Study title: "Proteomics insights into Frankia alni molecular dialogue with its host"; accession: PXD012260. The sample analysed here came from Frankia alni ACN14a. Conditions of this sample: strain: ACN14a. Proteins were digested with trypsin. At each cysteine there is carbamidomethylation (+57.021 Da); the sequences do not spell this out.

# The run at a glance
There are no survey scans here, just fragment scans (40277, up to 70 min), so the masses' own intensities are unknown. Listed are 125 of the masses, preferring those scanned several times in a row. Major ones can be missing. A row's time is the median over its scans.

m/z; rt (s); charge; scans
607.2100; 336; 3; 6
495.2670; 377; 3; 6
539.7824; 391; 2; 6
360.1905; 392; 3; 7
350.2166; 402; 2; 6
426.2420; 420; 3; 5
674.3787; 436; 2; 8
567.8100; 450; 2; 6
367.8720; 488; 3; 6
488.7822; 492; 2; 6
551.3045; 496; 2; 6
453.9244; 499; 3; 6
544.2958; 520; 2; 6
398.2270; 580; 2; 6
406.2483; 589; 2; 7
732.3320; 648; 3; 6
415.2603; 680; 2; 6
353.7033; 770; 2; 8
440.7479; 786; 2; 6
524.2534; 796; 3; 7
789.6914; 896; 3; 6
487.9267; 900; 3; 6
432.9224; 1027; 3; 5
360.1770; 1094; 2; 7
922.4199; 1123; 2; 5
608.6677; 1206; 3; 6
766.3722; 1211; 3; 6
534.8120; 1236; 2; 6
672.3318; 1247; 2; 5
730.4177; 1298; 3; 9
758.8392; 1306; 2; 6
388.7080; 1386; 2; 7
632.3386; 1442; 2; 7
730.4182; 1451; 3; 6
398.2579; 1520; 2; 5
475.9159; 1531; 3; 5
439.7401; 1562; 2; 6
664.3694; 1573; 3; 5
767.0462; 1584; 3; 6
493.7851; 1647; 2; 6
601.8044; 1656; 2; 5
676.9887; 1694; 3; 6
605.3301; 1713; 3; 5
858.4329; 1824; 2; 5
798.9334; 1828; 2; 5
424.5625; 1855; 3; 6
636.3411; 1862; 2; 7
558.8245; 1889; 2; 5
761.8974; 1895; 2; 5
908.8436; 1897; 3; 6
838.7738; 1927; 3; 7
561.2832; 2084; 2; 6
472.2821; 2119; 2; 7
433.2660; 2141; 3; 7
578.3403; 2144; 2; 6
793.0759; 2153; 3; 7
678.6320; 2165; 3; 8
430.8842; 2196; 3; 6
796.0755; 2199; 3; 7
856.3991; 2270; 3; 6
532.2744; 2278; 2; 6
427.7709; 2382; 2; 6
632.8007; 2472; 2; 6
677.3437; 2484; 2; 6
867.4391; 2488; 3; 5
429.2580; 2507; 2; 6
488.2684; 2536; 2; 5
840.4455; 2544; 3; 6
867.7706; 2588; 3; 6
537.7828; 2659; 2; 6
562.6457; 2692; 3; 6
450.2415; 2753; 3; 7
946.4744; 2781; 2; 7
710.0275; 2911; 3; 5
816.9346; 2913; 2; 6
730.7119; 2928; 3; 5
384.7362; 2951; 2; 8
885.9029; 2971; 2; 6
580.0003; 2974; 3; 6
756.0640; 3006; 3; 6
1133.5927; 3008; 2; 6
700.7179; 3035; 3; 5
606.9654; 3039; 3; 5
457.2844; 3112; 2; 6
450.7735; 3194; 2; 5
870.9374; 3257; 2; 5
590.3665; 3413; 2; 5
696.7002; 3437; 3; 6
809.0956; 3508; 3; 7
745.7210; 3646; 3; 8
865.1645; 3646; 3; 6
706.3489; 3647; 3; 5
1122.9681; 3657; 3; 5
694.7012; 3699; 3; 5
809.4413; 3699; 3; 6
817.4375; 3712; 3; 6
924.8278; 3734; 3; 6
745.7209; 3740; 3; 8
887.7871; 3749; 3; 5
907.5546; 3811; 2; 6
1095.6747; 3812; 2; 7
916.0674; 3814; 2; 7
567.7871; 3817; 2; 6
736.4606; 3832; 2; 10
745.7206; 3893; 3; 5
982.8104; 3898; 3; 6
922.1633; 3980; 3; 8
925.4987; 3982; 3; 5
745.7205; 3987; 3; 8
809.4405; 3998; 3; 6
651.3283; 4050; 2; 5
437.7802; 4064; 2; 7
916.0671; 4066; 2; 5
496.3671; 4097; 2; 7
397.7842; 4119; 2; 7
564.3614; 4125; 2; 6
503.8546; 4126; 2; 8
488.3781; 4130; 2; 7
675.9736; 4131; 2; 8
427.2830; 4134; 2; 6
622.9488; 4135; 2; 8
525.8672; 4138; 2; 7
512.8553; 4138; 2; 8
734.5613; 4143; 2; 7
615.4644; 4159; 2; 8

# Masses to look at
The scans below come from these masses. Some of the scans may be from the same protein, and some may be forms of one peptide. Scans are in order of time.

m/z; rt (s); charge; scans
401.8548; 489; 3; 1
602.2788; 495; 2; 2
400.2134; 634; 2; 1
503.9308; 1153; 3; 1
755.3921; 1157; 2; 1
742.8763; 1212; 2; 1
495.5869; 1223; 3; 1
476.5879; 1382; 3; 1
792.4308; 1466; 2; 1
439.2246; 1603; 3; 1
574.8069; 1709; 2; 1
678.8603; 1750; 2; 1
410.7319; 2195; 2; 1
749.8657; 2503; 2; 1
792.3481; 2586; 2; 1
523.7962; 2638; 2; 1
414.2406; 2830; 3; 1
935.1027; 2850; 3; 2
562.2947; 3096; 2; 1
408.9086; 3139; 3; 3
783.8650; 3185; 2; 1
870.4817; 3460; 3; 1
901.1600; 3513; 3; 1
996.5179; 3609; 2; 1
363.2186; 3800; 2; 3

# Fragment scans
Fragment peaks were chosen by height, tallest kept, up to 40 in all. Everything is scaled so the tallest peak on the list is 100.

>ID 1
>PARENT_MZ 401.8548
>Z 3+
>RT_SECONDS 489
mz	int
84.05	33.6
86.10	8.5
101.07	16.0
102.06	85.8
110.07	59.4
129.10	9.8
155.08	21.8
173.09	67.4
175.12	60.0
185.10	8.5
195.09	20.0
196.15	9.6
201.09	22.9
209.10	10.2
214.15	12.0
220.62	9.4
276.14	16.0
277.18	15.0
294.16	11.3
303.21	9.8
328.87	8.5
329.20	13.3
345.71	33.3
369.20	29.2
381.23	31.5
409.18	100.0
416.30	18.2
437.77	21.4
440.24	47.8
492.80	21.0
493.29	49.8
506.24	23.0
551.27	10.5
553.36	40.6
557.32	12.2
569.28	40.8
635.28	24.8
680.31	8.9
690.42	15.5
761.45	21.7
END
Proposed peptide: HGVDPEEAGHR
Match confidence: 0.99
Annotated peaks: 175.12 [y1]; 369.20 [y3]; 185.10 [y3^2]; 440.24 [y4]; 220.62 [y4^2]; 569.28 [y5]; 195.09 [b2]; 294.16 [b3]; 409.18 [b4]; 506.24 [b5]; 635.28 [b6]; 551.27 [y5-18]; 276.14 [y5-18^2]; 680.31 [y6-18]; 84.05 [Imm-E-18]; 102.06 [Imm-E]; 110.07 [Imm-H]
Probably co-isolated: AEQIAHHLKR (3+), giving 201.09 [b2]; 303.21 [y2]; 416.30 [y3]; 553.36 [y4]; 690.42 [y5]; 761.45 [y6]

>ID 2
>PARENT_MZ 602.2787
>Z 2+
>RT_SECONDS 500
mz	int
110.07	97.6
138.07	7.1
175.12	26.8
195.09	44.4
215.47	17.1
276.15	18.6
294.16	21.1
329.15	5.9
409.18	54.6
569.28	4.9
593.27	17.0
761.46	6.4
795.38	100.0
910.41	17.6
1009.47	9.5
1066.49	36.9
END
Same neutral mass as scan 1, at another charge and at about the same time. The peaks in common include that scan's b2, b3, b4, y1 and y5.
Proposed peptide: HGVDPEEAGHR
Match confidence: 0.99
Annotated peaks: 175.12 [y1]; 569.28 [y5]; 795.38 [y7]; 910.41 [y8]; 1009.47 [y9]; 1066.49 [y10]; 195.09 [b2]; 294.16 [b3]; 409.18 [b4]; 276.15 [b3-18]; 593.27 [prec-18^2]; 110.07 [Imm-H]

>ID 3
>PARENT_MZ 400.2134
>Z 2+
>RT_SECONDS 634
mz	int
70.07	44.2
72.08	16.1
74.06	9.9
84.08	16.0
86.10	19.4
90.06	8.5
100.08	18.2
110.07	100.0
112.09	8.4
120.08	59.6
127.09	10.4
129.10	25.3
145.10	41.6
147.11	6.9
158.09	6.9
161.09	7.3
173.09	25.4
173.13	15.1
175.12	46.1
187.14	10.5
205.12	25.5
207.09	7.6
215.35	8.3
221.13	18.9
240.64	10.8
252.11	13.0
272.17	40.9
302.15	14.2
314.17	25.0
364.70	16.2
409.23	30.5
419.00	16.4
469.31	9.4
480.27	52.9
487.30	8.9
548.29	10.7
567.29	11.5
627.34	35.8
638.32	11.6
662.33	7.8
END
Proposed peptide: ATFAHPR
Match confidence: 0.99
Annotated peaks: 175.12 [y1]; 272.17 [y2]; 409.23 [y3]; 480.27 [y4]; 240.64 [y4^2]; 627.34 [y5]; 314.17 [y5^2]; 364.70 [y6^2]; 173.09 [b2]; 158.09 [y1-17]; 302.15 [b3-18]; 145.10 [a2]; 70.07 [Imm-P]; 74.06 [Imm-T]; 110.07 [Imm-H]; 112.09 [Imm-R-17]; 120.08 [Imm-F]

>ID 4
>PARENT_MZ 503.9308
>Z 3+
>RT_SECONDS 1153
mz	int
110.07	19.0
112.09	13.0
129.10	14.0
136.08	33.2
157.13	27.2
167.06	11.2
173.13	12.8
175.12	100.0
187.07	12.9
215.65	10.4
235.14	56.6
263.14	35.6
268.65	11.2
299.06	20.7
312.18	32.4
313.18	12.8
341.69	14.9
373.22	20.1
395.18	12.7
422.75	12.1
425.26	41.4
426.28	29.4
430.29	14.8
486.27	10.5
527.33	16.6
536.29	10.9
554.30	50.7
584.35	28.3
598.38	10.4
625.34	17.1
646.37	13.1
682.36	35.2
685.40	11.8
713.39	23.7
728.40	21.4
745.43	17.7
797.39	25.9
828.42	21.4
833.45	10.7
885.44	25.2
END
Proposed peptide: GRLVTGEDGAELHR
Match confidence: 0.99
Annotated peaks: 175.12 [y1]; 312.18 [y2]; 425.26 [y3]; 554.30 [y4]; 625.34 [y5]; 313.18 [y5^2]; 682.36 [y6]; 341.69 [y6^2]; 797.39 [y7]; 426.28 [b4]; 527.33 [b5]; 584.35 [b6]; 713.39 [b7]; 828.42 [b8]; 885.44 [b9]; 536.29 [y4-18]; 268.65 [y4-18^2]; 685.40 [a7]; 187.07 [internal GE]; 110.07 [Imm-H]; 112.09 [Imm-R-17]
Probably co-isolated: YVVTDVRR (2+), giving 263.14 [b2]; 430.29 [y3]; 646.37 [y5]; 745.43 [y6]; 833.45 [b7]

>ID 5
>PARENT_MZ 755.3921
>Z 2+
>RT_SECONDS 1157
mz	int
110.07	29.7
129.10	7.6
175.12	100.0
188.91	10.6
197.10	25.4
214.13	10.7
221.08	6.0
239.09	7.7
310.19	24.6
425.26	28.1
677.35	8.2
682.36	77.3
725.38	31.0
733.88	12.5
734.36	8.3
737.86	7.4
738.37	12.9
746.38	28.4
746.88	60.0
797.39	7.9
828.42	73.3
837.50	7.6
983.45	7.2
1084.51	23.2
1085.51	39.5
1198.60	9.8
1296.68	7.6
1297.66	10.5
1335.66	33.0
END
Same neutral mass as scan 4, at another charge and at about the same time. Recurring here: scan 4's b8, y1, y3, y6 and y7.
Proposed peptide: GRLVTGEDGAELHR
Match confidence: 0.99
Annotated peaks: 175.12 [y1]; 425.26 [y3]; 682.36 [y6]; 797.39 [y7]; 983.45 [y9]; 1084.51 [y10]; 214.13 [b2]; 828.42 [b8]; 1085.51 [b11]; 1198.60 [b12]; 1335.66 [b13]; 197.10 [b2-17]; 310.19 [b3-17]; 746.38 [prec-18^2]; 746.88 [prec-17^2]; 110.07 [Imm-H]

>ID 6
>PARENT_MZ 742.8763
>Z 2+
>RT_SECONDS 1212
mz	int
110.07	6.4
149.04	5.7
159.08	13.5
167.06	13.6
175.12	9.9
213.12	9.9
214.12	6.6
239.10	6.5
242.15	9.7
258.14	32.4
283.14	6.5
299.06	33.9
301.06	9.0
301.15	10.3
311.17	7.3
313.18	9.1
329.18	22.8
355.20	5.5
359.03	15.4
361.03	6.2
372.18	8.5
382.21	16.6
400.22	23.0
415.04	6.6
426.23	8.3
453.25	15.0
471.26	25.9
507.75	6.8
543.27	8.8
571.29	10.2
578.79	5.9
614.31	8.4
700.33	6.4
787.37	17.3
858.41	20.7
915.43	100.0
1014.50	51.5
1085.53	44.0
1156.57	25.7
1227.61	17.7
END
Proposed peptide: SAVAAAVGASEHTSAR
Match confidence: 0.99
Annotated peaks: 175.12 [y1]; 571.29 [y5]; 700.33 [y6]; 787.37 [y7]; 858.41 [y8]; 915.43 [y9]; 1014.50 [y10]; 507.75 [y10^2]; 1085.53 [y11]; 543.27 [y11^2]; 1156.57 [y12]; 578.79 [y12^2]; 1227.61 [y13]; 614.31 [y13^2]; 159.08 [b2]; 258.14 [b3]; 329.18 [b4]; 400.22 [b5]; 471.26 [b6]; 311.17 [b4-18]; 382.21 [b5-18]; 453.25 [b6-18]; 214.12 [internal AAA]; 242.15 [internal AVA]; 313.18 [internal AVAA]; 110.07 [Imm-H]

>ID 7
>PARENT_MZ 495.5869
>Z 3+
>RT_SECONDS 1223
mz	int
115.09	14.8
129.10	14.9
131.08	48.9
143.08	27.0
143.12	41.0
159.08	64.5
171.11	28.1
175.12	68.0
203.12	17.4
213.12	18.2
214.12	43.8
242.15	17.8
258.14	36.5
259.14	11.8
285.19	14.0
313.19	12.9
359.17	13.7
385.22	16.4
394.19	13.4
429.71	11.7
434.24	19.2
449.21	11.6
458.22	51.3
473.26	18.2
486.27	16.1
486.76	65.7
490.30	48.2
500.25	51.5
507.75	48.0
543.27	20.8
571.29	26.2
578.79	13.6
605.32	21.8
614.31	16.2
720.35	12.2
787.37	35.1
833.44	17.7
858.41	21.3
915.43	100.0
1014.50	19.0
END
Same neutral mass as scan 6, in a different charge state and at about the same time. Recurring here: that scan's y7, y8, y9, y10, y10^2, y11^2, y12^2 and y13^2.
Proposed peptide: SAVAAAVGASEHTSAR
Match confidence: 0.99
Annotated peaks: 175.12 [y1]; 434.24 [y4]; 571.29 [y5]; 787.37 [y7]; 394.19 [y7^2]; 858.41 [y8]; 429.71 [y8^2]; 915.43 [y9]; 458.22 [y9^2]; 1014.50 [y10]; 507.75 [y10^2]; 543.27 [y11^2]; 578.79 [y12^2]; 614.31 [y13^2]; 159.08 [b2]; 258.14 [b3]; 449.21 [y9-18^2]; 131.08 [a2]; 115.09 [internal AA-28]; 143.08 [internal AA]; 143.12 [internal AV-28]; 171.11 [internal AV]; 214.12 [internal AAA]; 242.15 [internal AVA]; 313.19 [internal AVAA]

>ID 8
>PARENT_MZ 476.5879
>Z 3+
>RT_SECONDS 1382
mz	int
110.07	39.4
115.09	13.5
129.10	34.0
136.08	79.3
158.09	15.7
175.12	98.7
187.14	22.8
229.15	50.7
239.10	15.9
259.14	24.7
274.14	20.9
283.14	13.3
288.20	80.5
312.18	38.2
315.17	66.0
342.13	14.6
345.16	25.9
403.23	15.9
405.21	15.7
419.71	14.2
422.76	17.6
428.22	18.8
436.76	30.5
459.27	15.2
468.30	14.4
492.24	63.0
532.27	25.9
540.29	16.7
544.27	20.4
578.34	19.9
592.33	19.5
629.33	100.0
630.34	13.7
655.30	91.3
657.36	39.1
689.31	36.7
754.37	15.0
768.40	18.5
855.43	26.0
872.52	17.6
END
Proposed peptide: no reliable match

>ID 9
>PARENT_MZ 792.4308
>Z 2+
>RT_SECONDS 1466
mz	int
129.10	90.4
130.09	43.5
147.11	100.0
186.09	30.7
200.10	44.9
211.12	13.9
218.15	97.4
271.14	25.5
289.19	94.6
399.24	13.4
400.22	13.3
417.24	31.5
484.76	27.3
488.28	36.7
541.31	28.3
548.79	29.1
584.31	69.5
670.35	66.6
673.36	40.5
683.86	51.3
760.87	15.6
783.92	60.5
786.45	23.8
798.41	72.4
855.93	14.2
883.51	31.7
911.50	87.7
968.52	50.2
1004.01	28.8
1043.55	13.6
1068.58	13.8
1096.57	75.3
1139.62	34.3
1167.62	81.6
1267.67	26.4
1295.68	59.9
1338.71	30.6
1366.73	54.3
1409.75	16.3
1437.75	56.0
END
Proposed peptide: ARELAEQLGQAQAAK
Match confidence: 0.99
Annotated peaks: 147.11 [y1]; 218.15 [y2]; 289.19 [y3]; 417.24 [y4]; 488.28 [y5]; 673.36 [y7]; 786.45 [y8]; 1043.55 [y10]; 541.31 [b5]; 670.35 [b6]; 798.41 [b7]; 911.50 [b8]; 968.52 [b9]; 484.76 [b9^2]; 1096.57 [b10]; 548.79 [b10^2]; 1167.62 [b11]; 584.31 [b11^2]; 1295.68 [b12]; 683.86 [b13^2]; 1437.75 [b14]; 129.10 [y1-18]; 130.09 [y1-17]; 399.24 [y4-18]; 400.22 [y4-17]; 1338.71 [y13-18]; 211.12 [b2-17]; 883.51 [a8]; 1068.58 [a10]; 1139.62 [a11]; 1267.67 [a12]; 1409.75 [a14]; 783.92 [prec-17^2]; 186.09 [internal GQ]; 200.10 [internal QA]; 271.14 [internal AQA]

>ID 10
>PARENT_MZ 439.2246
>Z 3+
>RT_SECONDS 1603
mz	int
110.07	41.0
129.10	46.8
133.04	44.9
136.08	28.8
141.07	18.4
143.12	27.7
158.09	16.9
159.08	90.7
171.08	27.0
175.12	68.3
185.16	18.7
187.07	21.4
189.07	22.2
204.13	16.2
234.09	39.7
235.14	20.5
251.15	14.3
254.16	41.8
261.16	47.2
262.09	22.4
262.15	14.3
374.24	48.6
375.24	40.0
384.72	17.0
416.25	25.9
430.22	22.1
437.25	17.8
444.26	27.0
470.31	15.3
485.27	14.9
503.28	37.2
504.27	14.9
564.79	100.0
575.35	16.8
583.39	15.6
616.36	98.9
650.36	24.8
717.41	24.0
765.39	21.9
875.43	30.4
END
Proposed peptide: DAPRPPEETFR as its M+1 isotope
Match confidence: 0.35
Annotated peaks: 175.12 [y1]; 875.43 [y7]; 564.79 [y9^2]; 187.07 [b2]; 158.09 [y1-17]; 159.08 [a2]

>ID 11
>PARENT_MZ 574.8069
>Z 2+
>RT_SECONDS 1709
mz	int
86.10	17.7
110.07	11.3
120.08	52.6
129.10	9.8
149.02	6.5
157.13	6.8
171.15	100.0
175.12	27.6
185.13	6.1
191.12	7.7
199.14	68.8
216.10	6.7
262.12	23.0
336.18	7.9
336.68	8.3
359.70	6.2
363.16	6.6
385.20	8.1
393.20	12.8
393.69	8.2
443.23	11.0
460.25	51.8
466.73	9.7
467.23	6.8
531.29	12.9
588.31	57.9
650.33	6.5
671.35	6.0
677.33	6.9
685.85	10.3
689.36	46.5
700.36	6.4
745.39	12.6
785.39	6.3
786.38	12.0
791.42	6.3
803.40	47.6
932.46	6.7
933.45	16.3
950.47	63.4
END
Proposed peptide: VVFNTGAPSTR
Match confidence: 0.99
Annotated peaks: 175.12 [y1]; 531.29 [y5]; 588.31 [y6]; 803.40 [y8]; 950.47 [y9]; 199.14 [b2]; 460.25 [b4]; 689.36 [b7]; 336.18 [y7-18^2]; 785.39 [y8-18]; 786.38 [y8-17]; 393.20 [y8-18^2]; 393.69 [y8-17^2]; 932.46 [y9-18]; 933.45 [y9-17]; 466.73 [y9-18^2]; 467.23 [y9-17^2]; 443.23 [b4-17]; 671.35 [b7-18]; 171.15 [a2]; 216.10 [internal NT]; 262.12 [internal FN]; 120.08 [Imm-F]

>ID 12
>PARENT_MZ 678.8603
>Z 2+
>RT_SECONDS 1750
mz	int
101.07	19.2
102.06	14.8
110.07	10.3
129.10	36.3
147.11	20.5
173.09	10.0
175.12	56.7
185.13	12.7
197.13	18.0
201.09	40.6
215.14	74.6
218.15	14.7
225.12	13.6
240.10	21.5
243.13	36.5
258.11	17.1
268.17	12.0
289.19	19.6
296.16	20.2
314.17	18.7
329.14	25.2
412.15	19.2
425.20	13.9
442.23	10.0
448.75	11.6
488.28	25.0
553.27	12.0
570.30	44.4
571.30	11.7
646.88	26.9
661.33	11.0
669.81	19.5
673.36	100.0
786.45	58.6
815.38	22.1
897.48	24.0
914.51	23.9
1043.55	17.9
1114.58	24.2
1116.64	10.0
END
Against scan 9, the neutral mass is about 227.14 Da lighter. Recurring here: scan 9's y1, y2, y3, y5, y7, y8 and y10. Shifted by that mass: scan 9's b5 to 314.17 (b3 here).
Proposed peptide: ELAEQLGQAQAAK
Match confidence: 0.99
Annotated peaks: 147.11 [y1]; 218.15 [y2]; 289.19 [y3]; 488.28 [y5]; 673.36 [y7]; 786.45 [y8]; 914.51 [y9]; 1043.55 [y10]; 1114.58 [y11]; 243.13 [b2]; 314.17 [b3]; 129.10 [y1-18]; 897.48 [y9-17]; 225.12 [b2-18]; 296.16 [b3-18]; 425.20 [b4-18]; 553.27 [b5-18]; 102.06 [a1]; 215.14 [a2]; 173.09 [internal AE-28]; 185.13 [internal LA]; 201.09 [internal AE]; 240.10 [internal EQ-18]; 258.11 [internal EQ]; 329.14 [internal AEQ]; 442.23 [internal LAEQ]; 101.07 [Imm-Q]

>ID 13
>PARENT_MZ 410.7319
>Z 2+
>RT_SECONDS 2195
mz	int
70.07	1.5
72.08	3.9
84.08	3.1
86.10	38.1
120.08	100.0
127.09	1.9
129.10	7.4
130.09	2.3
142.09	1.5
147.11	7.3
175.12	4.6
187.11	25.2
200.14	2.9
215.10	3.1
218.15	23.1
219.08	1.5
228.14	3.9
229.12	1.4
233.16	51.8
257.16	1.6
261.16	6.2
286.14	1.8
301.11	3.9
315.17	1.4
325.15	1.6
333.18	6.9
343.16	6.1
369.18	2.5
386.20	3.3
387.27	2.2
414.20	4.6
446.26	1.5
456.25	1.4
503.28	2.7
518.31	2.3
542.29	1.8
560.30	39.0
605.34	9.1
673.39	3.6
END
Proposed peptide: FLGGLDAK
Match confidence: 0.99
Annotated peaks: 147.11 [y1]; 218.15 [y2]; 333.18 [y3]; 446.26 [y4]; 503.28 [y5]; 560.30 [y6]; 673.39 [y7]; 261.16 [b2]; 129.10 [y1-18]; 130.09 [y1-17]; 200.14 [y2-18]; 315.17 [y3-18]; 542.29 [y6-18]; 233.16 [a2]; 228.14 [internal LGG]; 229.12 [internal LD]; 286.14 [internal GLD]; 343.16 [internal GGLD]; 84.08 [Imm-K-17]; 86.10 [Imm-L/I]; 120.08 [Imm-F]

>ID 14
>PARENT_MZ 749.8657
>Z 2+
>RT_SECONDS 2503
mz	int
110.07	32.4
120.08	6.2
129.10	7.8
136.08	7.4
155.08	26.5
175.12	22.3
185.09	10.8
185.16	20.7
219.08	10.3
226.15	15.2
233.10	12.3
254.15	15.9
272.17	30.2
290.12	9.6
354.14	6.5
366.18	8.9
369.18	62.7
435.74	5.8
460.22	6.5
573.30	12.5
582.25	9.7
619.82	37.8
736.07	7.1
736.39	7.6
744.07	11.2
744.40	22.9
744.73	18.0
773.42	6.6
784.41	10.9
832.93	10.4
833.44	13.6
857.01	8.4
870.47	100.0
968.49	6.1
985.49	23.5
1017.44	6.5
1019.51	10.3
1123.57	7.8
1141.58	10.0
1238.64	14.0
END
Proposed peptide: EMPGVDPSLTAEPR
Match confidence: 0.99
Annotated peaks: 175.12 [y1]; 272.17 [y2]; 573.30 [y5]; 773.42 [y7]; 870.47 [y8]; 435.74 [y8^2]; 985.49 [y9]; 1141.58 [y11]; 1238.64 [y12]; 619.82 [y12^2]; 1123.57 [y11-18]; 233.10 [a2]; 155.08 [internal PG]; 185.09 [internal PS]; 254.15 [internal PGV]; 369.18 [internal PGVD]

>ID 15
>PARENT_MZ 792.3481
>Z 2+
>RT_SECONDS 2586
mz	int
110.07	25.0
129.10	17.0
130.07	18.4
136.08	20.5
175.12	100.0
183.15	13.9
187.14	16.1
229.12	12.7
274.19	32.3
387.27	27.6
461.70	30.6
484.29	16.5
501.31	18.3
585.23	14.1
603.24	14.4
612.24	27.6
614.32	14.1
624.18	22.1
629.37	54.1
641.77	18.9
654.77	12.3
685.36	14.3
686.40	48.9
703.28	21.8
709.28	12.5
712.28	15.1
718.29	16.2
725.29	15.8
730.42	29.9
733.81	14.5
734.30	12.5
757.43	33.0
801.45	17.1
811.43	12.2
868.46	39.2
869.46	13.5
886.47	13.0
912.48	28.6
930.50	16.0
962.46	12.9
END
Proposed peptide: no confident match

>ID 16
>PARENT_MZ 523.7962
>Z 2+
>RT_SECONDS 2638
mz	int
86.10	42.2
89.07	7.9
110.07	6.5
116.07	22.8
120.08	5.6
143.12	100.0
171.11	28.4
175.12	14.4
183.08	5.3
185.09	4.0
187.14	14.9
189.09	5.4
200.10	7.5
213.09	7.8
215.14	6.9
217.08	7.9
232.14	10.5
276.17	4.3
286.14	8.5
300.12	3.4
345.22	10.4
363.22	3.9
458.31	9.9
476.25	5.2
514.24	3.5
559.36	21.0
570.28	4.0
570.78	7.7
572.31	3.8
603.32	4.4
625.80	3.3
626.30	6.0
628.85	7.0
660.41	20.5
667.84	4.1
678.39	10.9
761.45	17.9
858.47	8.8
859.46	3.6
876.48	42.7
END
Proposed peptide: GIDTTTLLGR
Match confidence: 0.99
Annotated peaks: 175.12 [y1]; 232.14 [y2]; 345.22 [y3]; 458.31 [y4]; 559.36 [y5]; 660.41 [y6]; 761.45 [y7]; 876.48 [y8]; 171.11 [b2]; 286.14 [b3]; 858.47 [y8-18]; 859.46 [y8-17]; 143.12 [a2]; 187.14 [internal TL-28]; 189.09 [internal DT-28]; 215.14 [internal TL]; 217.08 [internal DT]; 86.10 [Imm-L/I]

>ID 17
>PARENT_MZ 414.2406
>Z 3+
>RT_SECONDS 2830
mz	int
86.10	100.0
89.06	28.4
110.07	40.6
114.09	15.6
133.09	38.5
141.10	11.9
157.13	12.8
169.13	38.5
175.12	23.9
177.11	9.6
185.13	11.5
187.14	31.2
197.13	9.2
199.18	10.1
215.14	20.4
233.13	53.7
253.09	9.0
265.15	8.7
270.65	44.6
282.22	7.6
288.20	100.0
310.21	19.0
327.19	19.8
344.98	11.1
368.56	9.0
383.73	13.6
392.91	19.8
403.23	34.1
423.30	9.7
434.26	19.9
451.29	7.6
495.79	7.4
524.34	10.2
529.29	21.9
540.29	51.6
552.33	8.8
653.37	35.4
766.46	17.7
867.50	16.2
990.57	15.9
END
Proposed peptide: M[+15.9949]IITLLHDLR
Match confidence: 0.99
Annotated peaks: 175.12 [y1]; 288.20 [y2]; 403.23 [y3]; 540.29 [y4]; 270.65 [y4^2]; 653.37 [y5]; 327.19 [y5^2]; 766.46 [y6]; 383.73 [y6^2]; 867.50 [y7]; 434.26 [y7^2]; 197.13 [b2-64]; 310.21 [b3-64]; 524.34 [b5-64]; 233.13 [a2]; 392.91 [prec-64^3]; 187.14 [internal IT-28]; 215.14 [internal IT]; 253.09 [internal HD]; 86.10 [Imm-L/I]; 110.07 [Imm-H]

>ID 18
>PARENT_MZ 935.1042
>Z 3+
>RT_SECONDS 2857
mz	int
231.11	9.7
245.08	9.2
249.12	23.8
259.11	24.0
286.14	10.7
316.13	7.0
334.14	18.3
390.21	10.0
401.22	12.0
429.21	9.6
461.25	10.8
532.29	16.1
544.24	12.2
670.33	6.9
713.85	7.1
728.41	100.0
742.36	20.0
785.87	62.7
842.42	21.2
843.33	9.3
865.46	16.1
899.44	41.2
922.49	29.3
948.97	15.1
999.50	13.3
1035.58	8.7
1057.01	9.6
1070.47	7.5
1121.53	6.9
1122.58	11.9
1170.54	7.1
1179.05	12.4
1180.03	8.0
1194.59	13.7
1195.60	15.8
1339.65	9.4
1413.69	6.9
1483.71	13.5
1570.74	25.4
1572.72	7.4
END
Proposed peptide: EFGLDEDTVNISGSGCSLGHPVAASGAR
Match confidence: 0.99
Annotated peaks: 390.21 [y4]; 461.25 [y5]; 532.29 [y6]; 728.41 [y8]; 865.46 [y9]; 922.49 [y10]; 1035.58 [y11]; 1339.65 [y14]; 670.33 [y14^2]; 713.85 [y15^2]; 1483.71 [y16]; 742.36 [y16^2]; 1570.74 [y17]; 785.87 [y17^2]; 842.42 [y18^2]; 899.44 [y19^2]; 948.97 [y20^2]; 999.50 [y21^2]; 1057.01 [y22^2]; 1121.53 [y23^2]; 1179.05 [y24^2]; 334.14 [b3]; 1170.54 [y24-17^2]; 259.11 [b2-18]; 316.13 [b3-18]; 429.21 [b4-18]; 544.24 [b5-18]; 249.12 [a2]; 245.08 [internal DE]; 286.14 [internal GLD]

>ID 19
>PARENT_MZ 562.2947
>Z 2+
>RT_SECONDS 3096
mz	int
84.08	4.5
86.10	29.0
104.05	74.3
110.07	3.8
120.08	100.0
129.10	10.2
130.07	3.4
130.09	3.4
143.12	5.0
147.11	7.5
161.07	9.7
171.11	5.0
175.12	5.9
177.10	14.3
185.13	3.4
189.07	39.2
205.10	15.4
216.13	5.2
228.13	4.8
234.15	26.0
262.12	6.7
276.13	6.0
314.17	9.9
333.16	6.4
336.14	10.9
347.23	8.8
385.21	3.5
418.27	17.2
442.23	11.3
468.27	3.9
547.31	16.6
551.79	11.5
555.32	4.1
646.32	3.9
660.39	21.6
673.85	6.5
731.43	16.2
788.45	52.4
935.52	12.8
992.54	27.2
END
Proposed peptide: MGFGALEAISK
Match confidence: 0.99
Annotated peaks: 147.11 [y1]; 234.15 [y2]; 347.23 [y3]; 418.27 [y4]; 547.31 [y5]; 660.39 [y6]; 731.43 [y7]; 788.45 [y8]; 935.52 [y9]; 468.27 [y9^2]; 992.54 [y10]; 189.07 [b2]; 336.14 [b3]; 129.10 [y1-18]; 130.09 [y1-17]; 216.13 [y2-18]; 161.07 [a2]; 177.10 [internal GF-28]; 185.13 [internal AL]; 205.10 [internal GF]; 262.12 [internal GFG]; 276.13 [internal FGA]; 314.17 [internal ALE]; 333.16 [internal GFGA]; 385.21 [internal ALEA]; 84.08 [Imm-K-17]; 86.10 [Imm-L/I]; 104.05 [Imm-M]; 120.08 [Imm-F]

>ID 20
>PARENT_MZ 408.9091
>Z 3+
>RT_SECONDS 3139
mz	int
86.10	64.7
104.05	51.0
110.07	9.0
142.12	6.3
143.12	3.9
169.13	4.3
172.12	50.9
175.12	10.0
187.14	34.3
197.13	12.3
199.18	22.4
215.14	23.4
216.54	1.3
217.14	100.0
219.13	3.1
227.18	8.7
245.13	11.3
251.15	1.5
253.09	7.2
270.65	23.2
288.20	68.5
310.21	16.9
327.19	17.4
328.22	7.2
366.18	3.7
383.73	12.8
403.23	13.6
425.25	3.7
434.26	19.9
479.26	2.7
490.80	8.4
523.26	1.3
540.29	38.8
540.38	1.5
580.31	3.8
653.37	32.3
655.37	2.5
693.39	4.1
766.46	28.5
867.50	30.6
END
Compared with scan 17, this peptide measures about 15.99 Da lighter. The peaks in common include scan 17's y4, y4^2, y5, y5^2, y6, y6^2, y7 and y7^2.
Proposed peptide: MIITLLHDLR
Match confidence: 0.99
Annotated peaks: 175.12 [y1]; 288.20 [y2]; 403.23 [y3]; 540.29 [y4]; 270.65 [y4^2]; 653.37 [y5]; 327.19 [y5^2]; 766.46 [y6]; 383.73 [y6^2]; 867.50 [y7]; 434.26 [y7^2]; 490.80 [y8^2]; 245.13 [b2]; 523.26 [y4-17]; 425.25 [y7-18^2]; 217.14 [a2]; 187.14 [internal IT-28]; 197.13 [internal IT-18]; 199.18 [internal II-28]; 215.14 [internal IT]; 227.18 [internal II]; 251.15 [internal LH]; 253.09 [internal HD]; 310.21 [internal IIT-18]; 328.22 [internal IIT]; 366.18 [internal LHD]; 479.26 [internal LLHD]; 86.10 [Imm-L/I]; 104.05 [Imm-M]; 110.07 [Imm-H]

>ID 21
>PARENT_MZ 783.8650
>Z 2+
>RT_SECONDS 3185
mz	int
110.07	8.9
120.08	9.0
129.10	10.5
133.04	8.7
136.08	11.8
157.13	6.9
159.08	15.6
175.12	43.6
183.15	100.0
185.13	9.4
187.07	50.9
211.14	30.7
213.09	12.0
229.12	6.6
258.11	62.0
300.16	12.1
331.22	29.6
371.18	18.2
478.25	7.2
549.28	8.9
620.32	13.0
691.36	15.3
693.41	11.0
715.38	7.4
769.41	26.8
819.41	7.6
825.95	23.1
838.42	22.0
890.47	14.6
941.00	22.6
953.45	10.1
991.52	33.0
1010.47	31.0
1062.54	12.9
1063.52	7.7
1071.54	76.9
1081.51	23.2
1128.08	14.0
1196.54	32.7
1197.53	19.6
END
Proposed peptide: DAALDAGDFAAATAMR
Match confidence: 0.99
Annotated peaks: 175.12 [y1]; 478.25 [y4]; 549.28 [y5]; 620.32 [y6]; 691.36 [y7]; 838.42 [y8]; 953.45 [y9]; 1010.47 [y10]; 1081.51 [y11]; 1196.54 [y12]; 187.07 [b2]; 258.11 [b3]; 159.08 [a2]; 300.16 [internal ALD]; 120.08 [Imm-F]

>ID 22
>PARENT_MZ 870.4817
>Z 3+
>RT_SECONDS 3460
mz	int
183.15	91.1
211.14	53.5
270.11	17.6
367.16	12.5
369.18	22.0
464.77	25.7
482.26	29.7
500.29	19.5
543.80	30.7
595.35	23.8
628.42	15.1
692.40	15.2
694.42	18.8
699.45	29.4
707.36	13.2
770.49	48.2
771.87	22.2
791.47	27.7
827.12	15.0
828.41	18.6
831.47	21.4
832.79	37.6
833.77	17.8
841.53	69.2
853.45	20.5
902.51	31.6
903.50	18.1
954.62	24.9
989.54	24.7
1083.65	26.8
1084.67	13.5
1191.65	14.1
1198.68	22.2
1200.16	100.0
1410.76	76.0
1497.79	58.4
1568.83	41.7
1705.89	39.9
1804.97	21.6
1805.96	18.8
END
Proposed peptide: LPPGDVLIVHASPDDELAAANILLR
Match confidence: 0.99
Annotated peaks: 628.42 [y5]; 699.45 [y6]; 770.49 [y7]; 841.53 [y8]; 954.62 [y9]; 1083.65 [y10]; 1198.68 [y11]; 1410.76 [y13]; 1497.79 [y14]; 1568.83 [y15]; 1705.89 [y16]; 853.45 [y16^2]; 1804.97 [y17]; 1200.16 [y23^2]; 832.79 [y24^3]; 211.14 [b2]; 692.40 [b7]; 828.41 [b16^2]; 1191.65 [y23-17^2]; 183.15 [a2]; 270.11 [internal PGD]; 367.16 [internal PPGD]; 369.18 [internal PGDV]; 482.26 [internal PGDVL]; 595.35 [internal PGDVLI]

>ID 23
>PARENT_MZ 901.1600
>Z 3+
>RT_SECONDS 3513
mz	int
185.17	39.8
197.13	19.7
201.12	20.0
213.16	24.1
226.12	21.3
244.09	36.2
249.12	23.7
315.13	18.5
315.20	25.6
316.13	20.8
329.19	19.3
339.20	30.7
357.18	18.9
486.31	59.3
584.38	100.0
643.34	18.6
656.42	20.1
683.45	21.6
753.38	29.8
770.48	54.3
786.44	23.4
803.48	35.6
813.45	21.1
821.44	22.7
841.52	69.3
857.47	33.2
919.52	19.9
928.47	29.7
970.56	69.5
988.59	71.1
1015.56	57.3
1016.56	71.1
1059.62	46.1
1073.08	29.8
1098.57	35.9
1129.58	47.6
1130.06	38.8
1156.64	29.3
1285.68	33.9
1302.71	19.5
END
Proposed peptide: AGLTTKDVALWEINEAFASVPVAAVK as its M+1 isotope
Match confidence: 0.90
Annotated peaks: 584.38 [y6]; 683.45 [y7]; 770.48 [y8]; 841.52 [y9]; 988.59 [y10]; 1059.62 [y11]; 1302.71 [y13]; 786.44 [b8]; 857.47 [b9]; 970.56 [b10]; 1156.64 [b11]; 1285.68 [b12]; 643.34 [b12^2]; 821.44 [b15^2]; 1098.57 [b21-18^2]; 197.13 [internal VP]; 244.09 [internal NE]; 315.13 [internal NEA]; 316.13 [internal WE]; 339.20 [internal PVAA]

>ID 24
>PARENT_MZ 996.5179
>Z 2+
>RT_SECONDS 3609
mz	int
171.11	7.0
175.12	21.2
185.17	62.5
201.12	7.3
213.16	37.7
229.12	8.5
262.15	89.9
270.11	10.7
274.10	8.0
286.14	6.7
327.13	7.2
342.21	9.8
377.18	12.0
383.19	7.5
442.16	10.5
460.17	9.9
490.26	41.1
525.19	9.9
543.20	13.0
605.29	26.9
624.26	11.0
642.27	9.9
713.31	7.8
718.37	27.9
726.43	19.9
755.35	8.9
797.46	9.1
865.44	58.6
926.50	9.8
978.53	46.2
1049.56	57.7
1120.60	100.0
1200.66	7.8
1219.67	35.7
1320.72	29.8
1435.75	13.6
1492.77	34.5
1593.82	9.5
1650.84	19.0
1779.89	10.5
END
Proposed peptide: LVEGTGDTVAALFLDLDSR
Match confidence: 0.99
Annotated peaks: 175.12 [y1]; 262.15 [y2]; 377.18 [y3]; 490.26 [y4]; 605.29 [y5]; 718.37 [y6]; 865.44 [y7]; 978.53 [y8]; 1049.56 [y9]; 1120.60 [y10]; 1219.67 [y11]; 1320.72 [y12]; 1435.75 [y13]; 1492.77 [y14]; 1593.82 [y15]; 1650.84 [y16]; 1779.89 [y17]; 213.16 [b2]; 342.21 [b3]; 755.35 [b8-18]; 185.17 [a2]; 171.11 [internal VA]; 201.12 [internal TV]; 229.12 [internal VE]; 274.10 [internal TGD]; 286.14 [internal VEG]

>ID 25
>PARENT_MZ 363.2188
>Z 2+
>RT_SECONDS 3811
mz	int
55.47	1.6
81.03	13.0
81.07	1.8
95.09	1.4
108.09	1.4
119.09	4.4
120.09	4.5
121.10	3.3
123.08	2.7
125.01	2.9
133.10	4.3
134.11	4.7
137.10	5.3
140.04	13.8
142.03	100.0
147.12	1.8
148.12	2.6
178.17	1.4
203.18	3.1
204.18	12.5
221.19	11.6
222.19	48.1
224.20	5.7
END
Proposed peptide: unassigned

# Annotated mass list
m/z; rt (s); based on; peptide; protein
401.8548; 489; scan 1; HGVDPEEAGHR; Clp-family ATP-binding protease (Q0RHF5)
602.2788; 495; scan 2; HGVDPEEAGHR; Clp-family ATP-binding protease (Q0RHF5)
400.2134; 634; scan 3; ATFAHPR; Leucine-binding protein domain-containing protein (Q0RCB7)
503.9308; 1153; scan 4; GRLVTGEDGAELHR; MoaD-like protein (Molybdopterin (MPT) synthase, small subunit chlorate resistance) (Q0RQL9)
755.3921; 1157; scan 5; GRLVTGEDGAELHR; MoaD-like protein (Molybdopterin (MPT) synthase, small subunit chlorate resistance) (Q0RQL9)
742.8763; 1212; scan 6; SAVAAAVGASEHTSAR; Clp-family ATP-binding protease (Q0RHF5)
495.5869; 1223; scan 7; SAVAAAVGASEHTSAR; Clp-family ATP-binding protease (Q0RHF5)
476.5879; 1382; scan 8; no label; -
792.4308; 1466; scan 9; ARELAEQLGQAQAAK; Clp-family ATP-binding protease (Q0RHF5)
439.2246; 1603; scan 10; DAPRPPEETFR as its M+1 isotope (only a guess); Fe4-S4 ferredoxin (Q0RKG6), if the peptide is right
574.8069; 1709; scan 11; VVFNTGAPSTR; Leucine-binding protein domain-containing protein (Q0RCB7)
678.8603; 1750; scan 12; ELAEQLGQAQAAK; Clp-family ATP-binding protease (Q0RHF5)
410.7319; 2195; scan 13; FLGGLDAK; MoaD-like protein (Molybdopterin (MPT) synthase, small subunit chlorate resistance) (Q0RQL9)
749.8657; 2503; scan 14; EMPGVDPSLTAEPR; Fe4-S4 ferredoxin (Q0RKG6)
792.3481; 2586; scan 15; no label; -
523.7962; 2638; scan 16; GIDTTTLLGR; Leucine-binding protein domain-containing protein (Q0RCB7)
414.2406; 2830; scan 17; M[+15.9949]IITLLHDLR; Probable acetyl-CoA acetyltransferase (Q0RIQ2)
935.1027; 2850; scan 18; EFGLDEDTVNISGSGCSLGHPVAASGAR; Probable acetyl-CoA acetyltransferase (Q0RIQ2)
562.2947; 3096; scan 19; MGFGALEAISK; Probable acetyl-CoA acetyltransferase (Q0RIQ2)
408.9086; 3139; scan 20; MIITLLHDLR; Probable acetyl-CoA acetyltransferase (Q0RIQ2)
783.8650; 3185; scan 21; DAALDAGDFAAATAMR; Clp-family ATP-binding protease (Q0RHF5)
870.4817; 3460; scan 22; LPPGDVLIVHASPDDELAAANILLR; Leucine-binding protein domain-containing protein (Q0RCB7)
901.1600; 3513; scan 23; AGLTTKDVALWEINEAFASVPVAAVK as its M+1 isotope; Probable acetyl-CoA acetyltransferase (Q0RIQ2)
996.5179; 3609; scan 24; LVEGTGDTVAALFLDLDSR; MoaD-like protein (Molybdopterin (MPT) synthase, small subunit chlorate resistance) (Q0RQL9)
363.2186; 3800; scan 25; no label; -

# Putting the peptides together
- Scans 1, 2, 6, 7, 9, 12 and 21: 5 peptides of Clp-family ATP-binding protease (FRAAL4431, Q0RHF5). These scans cover residues 32-47, 98-108 and 140-170 of its 201 residues.
- Scans 3, 11, 16 and 22: 4 peptides of Leucine-binding protein domain-containing protein (FRAAL6287, Q0RCB7). These scans cover residues 103-113, 194-218, 315-324 and 360-366 of its 388 residues.
- Scans 4, 5, 13 and 24: 3 peptides of MoaD-like protein (Molybdopterin (MPT) synthase, small subunit chlorate resistance) (FRAAL1499, Q0RQL9). These scans cover residues 20-38, 44-57 and 70-77 of its 106 residues.
- Scans 17, 18, 19, 20 and 23: 4 peptides of Probable acetyl-CoA acetyltransferase (FRAAL3973, Q0RIQ2). These scans cover residues 287-297 and 302-365 of its 390 residues.